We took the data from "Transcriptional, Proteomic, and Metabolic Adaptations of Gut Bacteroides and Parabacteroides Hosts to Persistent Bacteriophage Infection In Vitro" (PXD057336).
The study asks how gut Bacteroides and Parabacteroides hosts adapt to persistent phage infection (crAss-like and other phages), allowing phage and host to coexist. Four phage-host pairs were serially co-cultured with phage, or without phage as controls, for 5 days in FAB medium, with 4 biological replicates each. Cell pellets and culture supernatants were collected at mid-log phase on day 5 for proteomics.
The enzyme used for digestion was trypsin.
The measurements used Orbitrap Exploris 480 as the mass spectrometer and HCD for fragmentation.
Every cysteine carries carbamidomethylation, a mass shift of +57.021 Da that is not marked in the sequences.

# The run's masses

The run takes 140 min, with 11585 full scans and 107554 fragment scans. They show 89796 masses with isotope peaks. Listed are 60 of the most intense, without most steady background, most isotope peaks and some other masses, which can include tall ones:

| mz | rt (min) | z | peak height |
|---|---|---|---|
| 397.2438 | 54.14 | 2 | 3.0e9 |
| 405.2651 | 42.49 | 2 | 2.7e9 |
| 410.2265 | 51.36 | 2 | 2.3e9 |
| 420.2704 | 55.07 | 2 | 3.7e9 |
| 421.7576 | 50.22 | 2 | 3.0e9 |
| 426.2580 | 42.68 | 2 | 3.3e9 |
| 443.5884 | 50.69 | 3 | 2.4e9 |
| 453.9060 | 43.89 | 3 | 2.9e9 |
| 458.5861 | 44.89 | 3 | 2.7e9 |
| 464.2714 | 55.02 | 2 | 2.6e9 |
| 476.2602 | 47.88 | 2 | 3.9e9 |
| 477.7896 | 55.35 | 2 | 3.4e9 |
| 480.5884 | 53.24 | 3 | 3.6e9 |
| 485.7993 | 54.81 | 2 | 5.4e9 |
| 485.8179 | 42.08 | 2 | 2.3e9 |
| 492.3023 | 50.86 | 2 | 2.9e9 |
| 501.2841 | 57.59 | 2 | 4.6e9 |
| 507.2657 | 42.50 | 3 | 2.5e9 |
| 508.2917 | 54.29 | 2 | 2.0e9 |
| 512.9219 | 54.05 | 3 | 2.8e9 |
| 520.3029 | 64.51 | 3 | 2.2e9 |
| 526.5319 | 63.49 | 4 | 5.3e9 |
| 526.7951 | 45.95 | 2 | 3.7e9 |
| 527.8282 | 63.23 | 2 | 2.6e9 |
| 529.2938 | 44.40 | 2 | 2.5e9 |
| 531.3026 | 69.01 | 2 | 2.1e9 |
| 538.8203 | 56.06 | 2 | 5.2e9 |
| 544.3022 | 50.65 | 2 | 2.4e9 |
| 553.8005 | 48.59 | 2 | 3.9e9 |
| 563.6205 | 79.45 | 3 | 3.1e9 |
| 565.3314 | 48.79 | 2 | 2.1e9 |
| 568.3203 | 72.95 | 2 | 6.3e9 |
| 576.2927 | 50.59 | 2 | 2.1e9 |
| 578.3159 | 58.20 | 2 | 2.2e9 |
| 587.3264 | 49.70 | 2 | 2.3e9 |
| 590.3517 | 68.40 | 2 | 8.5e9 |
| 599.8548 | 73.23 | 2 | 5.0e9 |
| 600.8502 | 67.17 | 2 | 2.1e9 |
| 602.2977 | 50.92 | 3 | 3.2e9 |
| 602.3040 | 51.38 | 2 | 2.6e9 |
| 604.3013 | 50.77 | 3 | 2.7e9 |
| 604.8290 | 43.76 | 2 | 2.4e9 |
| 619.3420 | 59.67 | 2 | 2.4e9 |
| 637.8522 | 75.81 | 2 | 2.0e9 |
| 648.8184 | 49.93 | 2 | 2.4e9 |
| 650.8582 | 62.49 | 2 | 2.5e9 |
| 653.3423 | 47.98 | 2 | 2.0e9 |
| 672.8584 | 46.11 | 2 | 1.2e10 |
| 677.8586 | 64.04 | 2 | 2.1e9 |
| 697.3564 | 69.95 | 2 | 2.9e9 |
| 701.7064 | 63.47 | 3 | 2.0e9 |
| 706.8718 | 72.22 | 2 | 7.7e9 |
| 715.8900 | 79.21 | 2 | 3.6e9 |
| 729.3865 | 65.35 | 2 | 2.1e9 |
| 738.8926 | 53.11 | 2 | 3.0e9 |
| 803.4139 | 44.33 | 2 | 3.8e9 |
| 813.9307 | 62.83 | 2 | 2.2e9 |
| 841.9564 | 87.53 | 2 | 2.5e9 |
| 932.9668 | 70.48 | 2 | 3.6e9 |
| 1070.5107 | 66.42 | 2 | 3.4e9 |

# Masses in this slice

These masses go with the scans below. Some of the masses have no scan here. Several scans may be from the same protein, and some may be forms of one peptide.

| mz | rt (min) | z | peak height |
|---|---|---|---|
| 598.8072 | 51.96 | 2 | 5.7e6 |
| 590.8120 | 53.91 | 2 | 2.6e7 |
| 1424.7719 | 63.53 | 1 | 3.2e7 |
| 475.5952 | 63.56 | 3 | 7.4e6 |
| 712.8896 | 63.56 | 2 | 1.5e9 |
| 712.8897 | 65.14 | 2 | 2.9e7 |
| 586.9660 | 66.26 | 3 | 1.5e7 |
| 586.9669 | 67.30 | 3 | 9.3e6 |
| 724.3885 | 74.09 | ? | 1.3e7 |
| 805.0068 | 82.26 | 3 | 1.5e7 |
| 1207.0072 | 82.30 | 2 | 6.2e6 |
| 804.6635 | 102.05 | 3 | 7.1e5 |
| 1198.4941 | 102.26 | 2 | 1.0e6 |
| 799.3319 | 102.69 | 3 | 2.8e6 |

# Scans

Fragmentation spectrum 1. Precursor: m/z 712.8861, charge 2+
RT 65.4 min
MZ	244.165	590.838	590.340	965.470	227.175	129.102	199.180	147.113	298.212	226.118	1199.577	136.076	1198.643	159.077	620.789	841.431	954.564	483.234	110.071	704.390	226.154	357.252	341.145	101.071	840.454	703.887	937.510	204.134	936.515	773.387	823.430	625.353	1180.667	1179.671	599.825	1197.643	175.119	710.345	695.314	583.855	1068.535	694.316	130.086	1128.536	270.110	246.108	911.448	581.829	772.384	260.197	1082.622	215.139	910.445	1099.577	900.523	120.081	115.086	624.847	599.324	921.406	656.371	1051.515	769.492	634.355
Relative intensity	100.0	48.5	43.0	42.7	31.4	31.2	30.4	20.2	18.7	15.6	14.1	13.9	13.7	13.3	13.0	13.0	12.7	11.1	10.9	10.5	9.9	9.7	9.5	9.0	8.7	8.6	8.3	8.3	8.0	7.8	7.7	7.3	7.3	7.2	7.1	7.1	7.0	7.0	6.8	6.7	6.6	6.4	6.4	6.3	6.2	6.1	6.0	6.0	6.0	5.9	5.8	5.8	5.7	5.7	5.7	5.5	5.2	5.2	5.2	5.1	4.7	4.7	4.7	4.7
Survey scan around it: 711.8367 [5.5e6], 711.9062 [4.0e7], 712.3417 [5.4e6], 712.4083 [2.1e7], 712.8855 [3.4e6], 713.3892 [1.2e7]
Peaks accounted for: 244.165 = y2; 590.838 = y11++ isotope; 590.340 = y11++; 129.102 = y1-H2O; 147.113 = y1; 298.212 = internal AIL; 159.077 = b2; 954.564 = y9; 704.390 = p-H2O++ isotope; 226.154 = y2-H2O; 357.252 = y3; 341.145 = internal PQD; 101.071 = Imm-Q; 703.887 = p-H2O++; 625.353 = y12-H2O++ isotope; 1180.667 = y11 isotope; 1179.671 = y11; 1068.535 = b11; 130.086 = y1-NH3; 246.108 = b3; 581.829 = y11-NH3++; 1082.622 = y10; 624.847 = y12-H2O++; 1051.515 = b11-NH3
Possible identities:
1) TGSPQDANAILIPK, strong, 90%

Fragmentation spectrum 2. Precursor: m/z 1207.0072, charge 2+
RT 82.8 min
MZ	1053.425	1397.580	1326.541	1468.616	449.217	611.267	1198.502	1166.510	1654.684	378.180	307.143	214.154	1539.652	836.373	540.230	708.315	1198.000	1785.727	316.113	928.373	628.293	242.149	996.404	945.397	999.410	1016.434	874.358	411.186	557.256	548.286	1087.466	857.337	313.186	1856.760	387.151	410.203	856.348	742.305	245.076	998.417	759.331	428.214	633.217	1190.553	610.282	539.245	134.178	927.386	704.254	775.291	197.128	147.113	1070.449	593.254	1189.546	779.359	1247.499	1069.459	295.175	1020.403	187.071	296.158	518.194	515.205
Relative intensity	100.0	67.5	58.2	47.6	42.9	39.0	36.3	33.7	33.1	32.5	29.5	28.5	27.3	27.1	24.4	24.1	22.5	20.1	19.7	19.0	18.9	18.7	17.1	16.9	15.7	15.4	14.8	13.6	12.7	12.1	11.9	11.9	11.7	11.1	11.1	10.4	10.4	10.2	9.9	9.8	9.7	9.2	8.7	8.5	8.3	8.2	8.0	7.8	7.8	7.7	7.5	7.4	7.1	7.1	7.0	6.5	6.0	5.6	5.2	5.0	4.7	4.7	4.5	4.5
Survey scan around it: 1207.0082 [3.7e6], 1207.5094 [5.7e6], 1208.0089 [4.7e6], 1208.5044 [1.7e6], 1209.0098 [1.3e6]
Peaks accounted for: 1053.425 = y10; 1397.580 = y13; 1326.541 = y12; 1468.616 = y14; 449.217 = y4; 611.267 = b6-NH3; 1198.502 = p-NH3++; 1166.510 = y11; 1654.684 = y16; 378.180 = y3; 307.143 = y2; 214.154 = a2; 1539.652 = y15; 836.373 = y8; 540.230 = b5-NH3; 708.315 = y6; 1198.000 = p-H2O++; 1785.727 = y17; 316.113 = internal ADE; 928.373 = b9-NH3; 628.293 = b6; 242.149 = b2; 996.404 = y9; 945.397 = b9; 999.410 = b10-NH3; 1016.434 = b10; 874.358 = b8; 411.186 = b4-NH3; 557.256 = b5; 548.286 = y5; 1087.466 = b11; 857.337 = b8-NH3; 313.186 = b3; 1856.760 = y18; 387.151 = internal ADEA; 410.203 = b4-H2O; 856.348 = b8-H2O; 742.305 = b7-NH3; 245.076 = internal DE; 998.417 = b10-H2O; 759.331 = b7; 428.214 = b4; 610.282 = b6-H2O; 539.245 = b5-H2O; 927.386 = b9-H2O; 147.113 = y1; 1070.449 = b11-NH3; 779.359 = y7; 1247.499 = b12; 1069.459 = b11-H2O; 295.175 = b3-H2O; 187.071 = internal AD; 296.158 = b3-NH3
Possible identities:
1) QIADEAMDAAACIGCGACVAACK, very strong, 99%

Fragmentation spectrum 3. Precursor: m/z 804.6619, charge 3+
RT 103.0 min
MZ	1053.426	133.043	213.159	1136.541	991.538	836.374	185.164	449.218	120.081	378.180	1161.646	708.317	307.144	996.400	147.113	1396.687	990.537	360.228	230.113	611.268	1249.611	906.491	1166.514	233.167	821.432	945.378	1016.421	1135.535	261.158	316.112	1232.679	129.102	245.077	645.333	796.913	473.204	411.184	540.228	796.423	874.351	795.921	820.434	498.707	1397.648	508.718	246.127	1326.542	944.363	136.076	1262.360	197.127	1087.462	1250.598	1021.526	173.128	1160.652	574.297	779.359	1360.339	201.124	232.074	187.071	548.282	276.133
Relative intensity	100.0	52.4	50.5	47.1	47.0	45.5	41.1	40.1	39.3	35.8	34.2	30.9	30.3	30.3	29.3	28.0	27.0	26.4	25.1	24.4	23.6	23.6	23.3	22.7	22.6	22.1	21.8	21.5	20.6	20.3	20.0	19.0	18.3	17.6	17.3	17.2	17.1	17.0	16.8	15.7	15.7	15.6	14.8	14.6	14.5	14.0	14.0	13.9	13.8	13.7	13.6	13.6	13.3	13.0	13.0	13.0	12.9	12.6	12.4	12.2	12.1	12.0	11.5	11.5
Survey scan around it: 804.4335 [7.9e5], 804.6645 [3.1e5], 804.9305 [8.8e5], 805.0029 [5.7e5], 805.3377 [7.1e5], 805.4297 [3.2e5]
Against scan 2, the neutral mass is about 1.04 Da lighter. Recurring here: scan 2's y5, y6, y7, y8, y9, y10, y11 and y12. Shifted by that mass: scan 2's b9 to 944.363.
Peaks accounted for: 1053.426 = y10; 133.043 = Imm-C(cam); 836.374 = y8; 449.218 = y4; 378.180 = y3; 708.317 = y6; 307.144 = y2; 996.400 = y9; 147.113 = y1; 611.268 = b6; 1166.514 = y11; 316.112 = internal ADE; 129.102 = y1-H2O; 411.184 = b4; 540.228 = b5; 498.707 = y9++; 1326.542 = y12; 944.363 = b9; 197.127 = a2; 779.359 = y7; 548.282 = y5
Possible identities:
1) (-17.03)-QIADEAM(+15.99)DAAACIGCGACVAACK, very strong, 99%

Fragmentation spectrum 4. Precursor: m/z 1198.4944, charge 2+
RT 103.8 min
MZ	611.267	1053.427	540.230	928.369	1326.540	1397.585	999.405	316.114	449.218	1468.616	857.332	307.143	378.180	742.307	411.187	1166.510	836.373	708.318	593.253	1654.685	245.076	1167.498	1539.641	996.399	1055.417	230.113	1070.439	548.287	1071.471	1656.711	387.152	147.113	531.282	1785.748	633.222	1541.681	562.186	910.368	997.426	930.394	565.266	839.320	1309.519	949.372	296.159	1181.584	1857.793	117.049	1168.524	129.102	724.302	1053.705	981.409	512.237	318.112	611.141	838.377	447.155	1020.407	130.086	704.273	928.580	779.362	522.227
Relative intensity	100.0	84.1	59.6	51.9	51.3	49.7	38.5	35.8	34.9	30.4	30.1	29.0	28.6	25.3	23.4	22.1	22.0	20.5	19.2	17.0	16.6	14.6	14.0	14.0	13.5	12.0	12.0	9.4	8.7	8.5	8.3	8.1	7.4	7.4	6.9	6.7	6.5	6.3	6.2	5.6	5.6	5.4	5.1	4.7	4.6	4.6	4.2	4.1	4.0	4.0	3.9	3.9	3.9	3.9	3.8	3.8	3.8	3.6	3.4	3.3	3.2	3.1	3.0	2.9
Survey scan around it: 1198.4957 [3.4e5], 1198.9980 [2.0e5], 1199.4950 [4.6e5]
Against scan 3, this peptide measures about 15.99 Da lighter. Shared peaks include scan 3's y5, y6, y7, y8, y9, y10, y11 and y12. Shifted by that mass: scan 3's b9 to 928.369.
Peaks accounted for: 611.267 = b6; 1053.427 = y10; 540.230 = b5; 928.369 = b9; 1326.540 = y12; 1397.585 = y13; 999.405 = b10; 316.114 = internal ADE; 449.218 = y4; 1468.616 = y14; 857.332 = b8; 307.143 = y2; 378.180 = y3; 742.307 = b7; 411.187 = b4; 1166.510 = y11; 836.373 = y8; 708.318 = y6; 593.253 = b6-H2O; 1654.685 = y16; 245.076 = internal DE; 1539.641 = y15; 996.399 = y9; 1070.439 = b11; 548.287 = y5; 387.152 = internal ADEA; 147.113 = y1; 910.368 = b9-H2O; 839.320 = b8-H2O; 1309.519 = y12-NH3; 296.159 = b3; 129.102 = y1-H2O; 724.302 = b7-H2O; 981.409 = b10-H2O; 512.237 = a5; 318.112 = internal AMD; 447.155 = internal DEAM; 130.086 = y1-NH3; 779.362 = y7; 522.227 = b5-H2O
Possible identities:
1) (-17.03)-QIADEAMDAAACIGCGACVAACK, very strong, 99%

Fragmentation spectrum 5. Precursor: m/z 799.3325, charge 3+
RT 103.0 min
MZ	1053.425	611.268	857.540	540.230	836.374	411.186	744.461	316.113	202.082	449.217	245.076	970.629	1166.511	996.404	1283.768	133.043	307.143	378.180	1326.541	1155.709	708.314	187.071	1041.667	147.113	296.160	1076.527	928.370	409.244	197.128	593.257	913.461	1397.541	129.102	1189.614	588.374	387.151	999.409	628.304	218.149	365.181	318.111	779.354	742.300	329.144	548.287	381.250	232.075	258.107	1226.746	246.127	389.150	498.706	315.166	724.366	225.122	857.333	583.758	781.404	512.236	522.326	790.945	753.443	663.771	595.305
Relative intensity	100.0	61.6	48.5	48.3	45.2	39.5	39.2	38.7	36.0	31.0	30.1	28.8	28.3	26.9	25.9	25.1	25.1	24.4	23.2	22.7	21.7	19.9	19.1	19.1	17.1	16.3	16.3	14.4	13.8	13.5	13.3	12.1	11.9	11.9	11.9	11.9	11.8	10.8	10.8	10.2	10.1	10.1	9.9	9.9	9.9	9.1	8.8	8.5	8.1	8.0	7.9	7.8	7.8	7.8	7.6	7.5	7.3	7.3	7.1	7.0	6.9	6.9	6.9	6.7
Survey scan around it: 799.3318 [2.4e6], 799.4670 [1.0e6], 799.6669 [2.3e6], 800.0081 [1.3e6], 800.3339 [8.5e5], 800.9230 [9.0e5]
Same neutral mass as scan 4, at another charge. Shared peaks include scan 4's y5, y6, y7, y8, y9, y10, y11 and y12.
Peaks accounted for: 1053.425 = y10; 611.268 = b6; 540.230 = b5; 836.374 = y8; 411.186 = b4; 316.113 = internal ADE; 449.217 = y4; 245.076 = internal DE; 1166.511 = y11; 996.404 = y9; 133.043 = Imm-C(cam); 307.143 = y2; 378.180 = y3; 1326.541 = y12; 708.314 = y6; 187.071 = internal AD; 147.113 = y1; 296.160 = b3; 928.370 = b9; 197.128 = a2; 593.257 = b6-H2O; 129.102 = y1-H2O; 387.151 = internal ADEA; 999.409 = b10; 318.111 = internal AMD; 779.354 = y7; 742.300 = b7; 329.144 = internal DAAA; 548.287 = y5; 232.075 = internal AC; 258.107 = internal DAA; 389.150 = internal AMDA; 498.706 = y9++; 225.122 = b2; 857.333 = b8; 583.758 = y11++; 512.236 = a5; 663.771 = y12++
Possible identities:
1) (-17.03)-QIADEAMDAAACIGCGACVAACK, very strong, 99%
Probable second peptide in the scan: SNLGANAILGVSLAVAK (2+), giving 202.082 = b2; 218.149 = y2; 315.166 = b3; 588.374 = y6; 628.304 = b7; 744.461 = y8; 857.540 = y9; 970.629 = y10; 1041.667 = y11; 1155.709 = y12; 1226.746 = y13; 1283.768 = y14

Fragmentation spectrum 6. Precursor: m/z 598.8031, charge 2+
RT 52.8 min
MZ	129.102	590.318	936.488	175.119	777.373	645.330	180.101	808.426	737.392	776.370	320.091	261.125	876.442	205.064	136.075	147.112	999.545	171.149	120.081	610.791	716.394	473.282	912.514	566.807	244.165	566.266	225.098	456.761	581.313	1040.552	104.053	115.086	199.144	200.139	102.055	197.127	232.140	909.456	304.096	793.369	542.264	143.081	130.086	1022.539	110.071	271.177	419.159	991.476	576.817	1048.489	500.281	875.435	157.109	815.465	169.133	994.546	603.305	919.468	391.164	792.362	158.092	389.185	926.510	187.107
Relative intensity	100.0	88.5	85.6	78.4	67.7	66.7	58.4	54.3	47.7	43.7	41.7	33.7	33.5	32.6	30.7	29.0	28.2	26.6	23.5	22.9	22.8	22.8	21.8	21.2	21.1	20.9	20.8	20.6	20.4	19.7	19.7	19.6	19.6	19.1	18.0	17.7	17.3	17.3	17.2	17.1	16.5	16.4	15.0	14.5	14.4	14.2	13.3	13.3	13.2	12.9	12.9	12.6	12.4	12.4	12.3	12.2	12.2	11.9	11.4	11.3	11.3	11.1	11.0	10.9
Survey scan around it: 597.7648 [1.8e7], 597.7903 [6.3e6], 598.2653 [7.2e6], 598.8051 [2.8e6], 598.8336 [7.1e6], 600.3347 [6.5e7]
Peaks accounted for: 936.488 = y9; 175.119 = y1; 808.426 = y8; 737.392 = y7; 261.125 = b2; 136.075 = Imm-Y; 566.807 = p-CH4SO++; 104.053 = Imm-M; 197.127 = b2-CH4SO; 542.264 = y10++; 157.109 = y1-H2O; 919.468 = y9-NH3; 158.092 = y1-NH3; 389.185 = b3
Possible identities:
1) IM(+15.99)QAGGYVSVR, strong, 90%
Probable second peptide in the scan: M(+15.99)GDVMGDLQGR (2+), giving 205.064 = b2; 232.140 = y2; 320.091 = b3; 419.159 = b4; 473.282 = y4; 645.330 = y6; 776.370 = y7; 875.435 = y8

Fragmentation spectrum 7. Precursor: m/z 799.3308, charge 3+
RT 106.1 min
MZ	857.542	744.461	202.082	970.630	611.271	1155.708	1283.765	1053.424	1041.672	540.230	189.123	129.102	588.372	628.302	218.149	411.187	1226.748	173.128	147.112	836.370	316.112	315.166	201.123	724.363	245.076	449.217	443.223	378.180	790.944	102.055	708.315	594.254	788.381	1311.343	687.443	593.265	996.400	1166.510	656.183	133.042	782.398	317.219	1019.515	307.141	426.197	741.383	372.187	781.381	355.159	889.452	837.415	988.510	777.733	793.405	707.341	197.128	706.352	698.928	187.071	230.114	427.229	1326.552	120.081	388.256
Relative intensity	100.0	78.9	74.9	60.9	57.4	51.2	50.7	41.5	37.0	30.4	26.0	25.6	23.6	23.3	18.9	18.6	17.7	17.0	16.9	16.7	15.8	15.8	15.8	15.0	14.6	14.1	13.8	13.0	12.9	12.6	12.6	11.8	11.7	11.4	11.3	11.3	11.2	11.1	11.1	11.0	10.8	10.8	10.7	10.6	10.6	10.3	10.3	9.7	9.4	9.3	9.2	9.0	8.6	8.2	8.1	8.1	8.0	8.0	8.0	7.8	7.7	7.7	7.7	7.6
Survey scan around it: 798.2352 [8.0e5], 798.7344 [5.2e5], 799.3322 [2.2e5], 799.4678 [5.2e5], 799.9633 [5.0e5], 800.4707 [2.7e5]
The same neutral mass as scan 4, in a different charge state, but 2 min later. Shared peaks include that scan's y3, y4, y6, y8, y9, y10, y11 and y12.
Peaks accounted for: 611.271 = b6; 1053.424 = y10; 540.230 = b5; 129.102 = y1-H2O; 411.187 = b4; 147.112 = y1; 836.370 = y8; 316.112 = internal ADE; 449.217 = y4; 378.180 = y3; 102.055 = Imm-E; 708.315 = y6; 996.400 = y9; 1166.510 = y11; 133.042 = Imm-C(cam); 307.141 = y2; 197.128 = a2; 1326.552 = y12
Possible identities:
1) (-17.03)-QIADEAMDAAACIGCGACVAACK, very strong, 99%
Probable second peptide in the scan: SNLGANAILGVSLAVAK (2+), giving 202.082 = b2; 218.149 = y2; 315.166 = b3; 317.219 = y3; 372.187 = b4; 388.256 = y4; 443.223 = b5; 588.372 = y6; 628.302 = b7; 687.443 = y7; 741.383 = b8; 744.461 = y8; 857.542 = y9; 970.630 = y10; 1041.672 = y11; 1155.708 = y12; 1226.748 = y13; 1283.765 = y14

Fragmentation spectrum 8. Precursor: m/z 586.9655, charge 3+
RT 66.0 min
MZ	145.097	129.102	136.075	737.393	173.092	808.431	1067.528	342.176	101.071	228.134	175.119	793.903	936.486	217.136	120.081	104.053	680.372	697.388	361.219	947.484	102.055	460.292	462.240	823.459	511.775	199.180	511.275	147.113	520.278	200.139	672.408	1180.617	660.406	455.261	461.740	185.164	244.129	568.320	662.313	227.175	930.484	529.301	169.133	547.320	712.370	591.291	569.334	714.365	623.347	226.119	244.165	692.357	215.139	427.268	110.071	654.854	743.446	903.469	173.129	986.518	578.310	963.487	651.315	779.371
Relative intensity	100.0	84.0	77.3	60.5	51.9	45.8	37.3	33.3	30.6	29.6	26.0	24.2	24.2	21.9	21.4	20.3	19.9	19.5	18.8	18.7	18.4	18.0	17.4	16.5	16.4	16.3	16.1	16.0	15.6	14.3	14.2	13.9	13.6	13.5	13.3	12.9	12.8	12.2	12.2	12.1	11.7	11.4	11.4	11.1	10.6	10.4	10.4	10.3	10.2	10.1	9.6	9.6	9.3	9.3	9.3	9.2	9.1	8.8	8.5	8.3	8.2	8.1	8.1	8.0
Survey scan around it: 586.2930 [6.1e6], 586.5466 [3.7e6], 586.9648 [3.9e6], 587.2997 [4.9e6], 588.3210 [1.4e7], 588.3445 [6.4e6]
Against scan 6, the neutral mass is about 562.28 Da heavier. Shared peaks include that scan's y1, y7, y8 and y9.
Peaks accounted for: 145.097 = a2; 136.075 = Imm-Y; 737.393 = y7; 173.092 = b2; 808.431 = y8; 1067.528 = y10; 101.071 = Imm-Q; 175.119 = y1; 793.903 = y14++; 936.486 = y9; 104.053 = Imm-M; 680.372 = y6; 361.219 = y3; 460.292 = y4; 520.278 = internal YDKI; 1180.617 = y11; 244.129 = internal DK; 712.370 = y13++; 623.347 = y5; 692.357 = b6; 654.854 = y12++
Possible identities:
1) TAYDKIMQAGGYVSVR, very strong, 99%

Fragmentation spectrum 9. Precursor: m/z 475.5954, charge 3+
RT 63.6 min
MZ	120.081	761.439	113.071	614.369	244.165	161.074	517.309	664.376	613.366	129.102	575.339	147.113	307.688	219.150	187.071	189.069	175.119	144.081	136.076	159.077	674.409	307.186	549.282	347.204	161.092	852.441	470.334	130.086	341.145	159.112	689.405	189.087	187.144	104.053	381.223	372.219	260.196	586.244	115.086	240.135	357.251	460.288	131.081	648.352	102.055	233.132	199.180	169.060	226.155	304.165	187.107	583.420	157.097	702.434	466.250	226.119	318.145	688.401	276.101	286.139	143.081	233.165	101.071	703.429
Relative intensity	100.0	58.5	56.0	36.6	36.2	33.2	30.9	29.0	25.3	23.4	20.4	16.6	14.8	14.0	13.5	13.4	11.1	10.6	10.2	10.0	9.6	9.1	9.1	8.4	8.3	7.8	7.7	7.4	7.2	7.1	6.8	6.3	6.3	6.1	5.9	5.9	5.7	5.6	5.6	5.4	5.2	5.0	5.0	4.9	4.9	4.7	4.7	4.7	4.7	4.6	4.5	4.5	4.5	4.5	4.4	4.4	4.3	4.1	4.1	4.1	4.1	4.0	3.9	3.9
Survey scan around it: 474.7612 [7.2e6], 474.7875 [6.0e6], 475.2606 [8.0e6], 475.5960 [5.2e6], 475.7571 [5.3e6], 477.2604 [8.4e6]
Same neutral mass as scan 1, at another charge, but 2 min earlier. Recurring here: that scan's b2, y1, y2 and y3.
Peaks accounted for: 244.165 = y2; 129.102 = y1-H2O; 147.113 = y1; 159.077 = b2; 470.334 = y4; 130.086 = y1-NH3; 586.244 = b6; 357.251 = y3; 131.081 = a2; 226.155 = y2-H2O; 583.420 = y5; 101.071 = Imm-Q
Possible identities:
1) TGSPQDANAILIPK, strong, 90%

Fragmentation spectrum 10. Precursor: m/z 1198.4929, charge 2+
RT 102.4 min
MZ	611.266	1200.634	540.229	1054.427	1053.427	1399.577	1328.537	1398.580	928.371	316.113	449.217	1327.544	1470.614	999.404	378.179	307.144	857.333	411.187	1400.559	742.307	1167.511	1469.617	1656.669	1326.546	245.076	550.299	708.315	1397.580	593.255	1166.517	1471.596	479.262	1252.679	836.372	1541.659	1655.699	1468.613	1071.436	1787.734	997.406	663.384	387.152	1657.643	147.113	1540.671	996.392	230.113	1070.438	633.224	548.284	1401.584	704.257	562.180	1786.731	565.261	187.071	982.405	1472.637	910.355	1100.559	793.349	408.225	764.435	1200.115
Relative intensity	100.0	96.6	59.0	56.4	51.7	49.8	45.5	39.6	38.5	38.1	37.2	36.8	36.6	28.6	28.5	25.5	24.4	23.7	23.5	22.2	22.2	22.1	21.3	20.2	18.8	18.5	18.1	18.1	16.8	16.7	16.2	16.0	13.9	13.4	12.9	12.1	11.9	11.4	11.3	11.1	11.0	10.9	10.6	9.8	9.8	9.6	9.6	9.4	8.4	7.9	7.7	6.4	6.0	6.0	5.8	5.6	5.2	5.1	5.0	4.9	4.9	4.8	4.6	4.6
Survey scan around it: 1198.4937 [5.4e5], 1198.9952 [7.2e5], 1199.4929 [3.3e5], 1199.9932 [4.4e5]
The same neutral mass as scan 7, in a different charge state, but 4 min earlier. Recurring here: scan 7's y2, y3, y4, y6, y8, y10, y11 and y12.
Peaks accounted for: 611.266 = b6; 540.229 = b5; 1054.427 = y10 isotope; 1053.427 = y10; 928.371 = b9; 316.113 = internal ADE; 449.217 = y4; 999.404 = b10; 378.179 = y3; 307.144 = y2; 857.333 = b8; 411.187 = b4; 742.307 = b7; 1167.511 = y11 isotope; 1326.546 = y12; 245.076 = internal DE; 708.315 = y6; 1397.580 = y13; 593.255 = b6-H2O; 1166.517 = y11; 836.372 = y8; 1468.613 = y14; 1071.436 = b11 isotope; 387.152 = internal ADEA; 147.113 = y1; 1070.438 = b11; 548.284 = y5; 187.071 = internal AD; 910.355 = b9-H2O
Possible identities:
1) (-17.03)-QIADEAMDAAACIGCGACVAACK, very strong, 99%

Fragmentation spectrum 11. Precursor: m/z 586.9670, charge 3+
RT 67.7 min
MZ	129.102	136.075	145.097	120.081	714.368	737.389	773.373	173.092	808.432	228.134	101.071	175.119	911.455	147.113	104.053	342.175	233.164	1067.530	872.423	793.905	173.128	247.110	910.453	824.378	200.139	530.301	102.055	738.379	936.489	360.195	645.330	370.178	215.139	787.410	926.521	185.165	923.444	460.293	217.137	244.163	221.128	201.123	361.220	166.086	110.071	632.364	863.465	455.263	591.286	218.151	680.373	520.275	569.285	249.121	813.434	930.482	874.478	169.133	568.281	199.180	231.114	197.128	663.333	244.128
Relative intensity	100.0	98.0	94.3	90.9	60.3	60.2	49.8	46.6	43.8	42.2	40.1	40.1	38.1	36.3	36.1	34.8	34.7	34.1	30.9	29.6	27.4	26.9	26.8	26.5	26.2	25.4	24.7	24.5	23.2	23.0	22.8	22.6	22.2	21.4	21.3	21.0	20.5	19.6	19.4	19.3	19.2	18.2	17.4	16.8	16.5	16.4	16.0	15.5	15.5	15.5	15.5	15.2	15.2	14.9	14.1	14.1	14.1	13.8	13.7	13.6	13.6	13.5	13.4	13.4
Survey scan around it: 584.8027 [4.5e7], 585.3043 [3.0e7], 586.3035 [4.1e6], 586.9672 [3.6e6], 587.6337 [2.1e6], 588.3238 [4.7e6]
Same precursor as scan 8, but 2 min later. The peaks in common include that scan's y1, y3, y6, y7, y8, y9, y10 and y14++.
Peaks accounted for: 136.075 = Imm-Y; 145.097 = a2; 737.389 = y7; 173.092 = b2; 808.432 = y8; 101.071 = Imm-Q; 175.119 = y1; 104.053 = Imm-M; 1067.530 = y10; 793.905 = y14++; 936.489 = y9; 360.195 = y7-H2O++; 361.220 = y3; 680.373 = y6; 520.275 = internal YDKI
Possible identities:
1) TAYDKIMQAGGYVSVR, very strong, 99%

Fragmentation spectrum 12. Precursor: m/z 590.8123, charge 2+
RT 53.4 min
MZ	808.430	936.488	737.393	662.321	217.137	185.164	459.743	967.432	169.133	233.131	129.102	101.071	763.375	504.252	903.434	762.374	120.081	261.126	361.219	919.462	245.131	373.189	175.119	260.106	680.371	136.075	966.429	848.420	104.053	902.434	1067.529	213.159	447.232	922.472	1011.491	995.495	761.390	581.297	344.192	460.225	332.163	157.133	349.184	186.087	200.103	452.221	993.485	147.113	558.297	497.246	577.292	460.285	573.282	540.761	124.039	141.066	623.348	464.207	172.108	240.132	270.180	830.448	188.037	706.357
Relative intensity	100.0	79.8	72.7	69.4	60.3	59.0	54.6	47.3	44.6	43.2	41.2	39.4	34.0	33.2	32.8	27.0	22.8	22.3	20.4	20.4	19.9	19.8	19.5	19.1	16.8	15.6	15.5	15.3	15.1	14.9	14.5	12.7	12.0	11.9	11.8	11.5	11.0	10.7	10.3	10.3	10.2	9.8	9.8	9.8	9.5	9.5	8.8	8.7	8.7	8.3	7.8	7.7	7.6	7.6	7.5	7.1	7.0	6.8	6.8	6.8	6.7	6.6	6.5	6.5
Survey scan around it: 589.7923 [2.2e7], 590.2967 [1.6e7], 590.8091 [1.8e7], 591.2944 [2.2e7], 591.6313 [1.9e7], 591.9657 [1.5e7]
Against scan 6, the neutral mass is about 15.98 Da lighter. The peaks in common include scan 6's y1, y7, y8 and y9.
Peaks accounted for: 808.430 = y8; 936.488 = y9; 737.393 = y7; 217.137 = a2; 459.743 = y9-H2O++; 101.071 = Imm-Q; 361.219 = y3; 919.462 = y9-NH3; 245.131 = b2; 373.189 = b3; 175.119 = y1; 680.371 = y6; 136.075 = Imm-Y; 104.053 = Imm-M; 1067.529 = y10; 344.192 = y3-NH3; 186.087 = internal AGG; 460.285 = y4; 623.348 = y5
Possible identities:
1) IMQAGGYVSVR, very strong, 99%
Probable second peptide in the scan: M(+15.99)LAGKPYFSVASGGGTGR (3+), giving 261.126 = b2; 332.163 = b3; 447.232 = y5; 504.252 = y6; 662.321 = y8; 761.390 = y9; 848.420 = y10; 995.495 = y11; 1011.491 = b9

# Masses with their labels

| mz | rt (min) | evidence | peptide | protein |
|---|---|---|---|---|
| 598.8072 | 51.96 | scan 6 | IM(+15.99)QAGGYVSVR | Succinate dehydrogenase/fumarate reductase iron-sulfur subunit (A0A3E4I9B3) |
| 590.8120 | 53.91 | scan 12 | IMQAGGYVSVR | Succinate dehydrogenase/fumarate reductase iron-sulfur subunit (A0A3E4I9B3) |
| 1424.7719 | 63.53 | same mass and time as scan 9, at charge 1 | TGSPQDANAILIPK | Succinate dehydrogenase/fumarate reductase iron-sulfur subunit (A0A3E4I9B3) |
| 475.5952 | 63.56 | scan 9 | TGSPQDANAILIPK | Succinate dehydrogenase/fumarate reductase iron-sulfur subunit (A0A3E4I9B3) |
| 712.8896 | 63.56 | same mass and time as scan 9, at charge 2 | TGSPQDANAILIPK | Succinate dehydrogenase/fumarate reductase iron-sulfur subunit (A0A3E4I9B3) |
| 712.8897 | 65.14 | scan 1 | TGSPQDANAILIPK | Succinate dehydrogenase/fumarate reductase iron-sulfur subunit (A0A3E4I9B3) |
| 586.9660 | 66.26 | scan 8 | TAYDKIMQAGGYVSVR | Succinate dehydrogenase/fumarate reductase iron-sulfur subunit (A0A3E4I9B3) |
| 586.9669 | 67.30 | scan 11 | TAYDKIMQAGGYVSVR | Succinate dehydrogenase/fumarate reductase iron-sulfur subunit (A0A3E4I9B3) |
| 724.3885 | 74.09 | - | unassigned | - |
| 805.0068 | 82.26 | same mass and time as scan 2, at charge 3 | QIADEAMDAAACIGCGACVAACK | Succinate dehydrogenase/fumarate reductase iron-sulfur subunit (A0A3E4I9B3) |
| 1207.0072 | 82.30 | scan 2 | QIADEAMDAAACIGCGACVAACK | Succinate dehydrogenase/fumarate reductase iron-sulfur subunit (A0A3E4I9B3) |
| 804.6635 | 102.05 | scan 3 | (-17.03)-QIADEAM(+15.99)DAAACIGCGACVAACK | Succinate dehydrogenase/fumarate reductase iron-sulfur subunit (A0A3E4I9B3) |
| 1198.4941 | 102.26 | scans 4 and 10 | (-17.03)-QIADEAMDAAACIGCGACVAACK | Succinate dehydrogenase/fumarate reductase iron-sulfur subunit (A0A3E4I9B3) |
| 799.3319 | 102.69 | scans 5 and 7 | (-17.03)-QIADEAMDAAACIGCGACVAACK | Succinate dehydrogenase/fumarate reductase iron-sulfur subunit (A0A3E4I9B3) |

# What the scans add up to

- Scans 1, 2, 3, 4, 5, 6, 7, 8, 9, 10, 11 and 12: 4 peptides of Succinate dehydrogenase/fumarate reductase iron-sulfur subunit (DW712_13520, A0A3E4I9B3, Bacteroides intestinalis). These scans cover residues 122-174 of its 251 residues.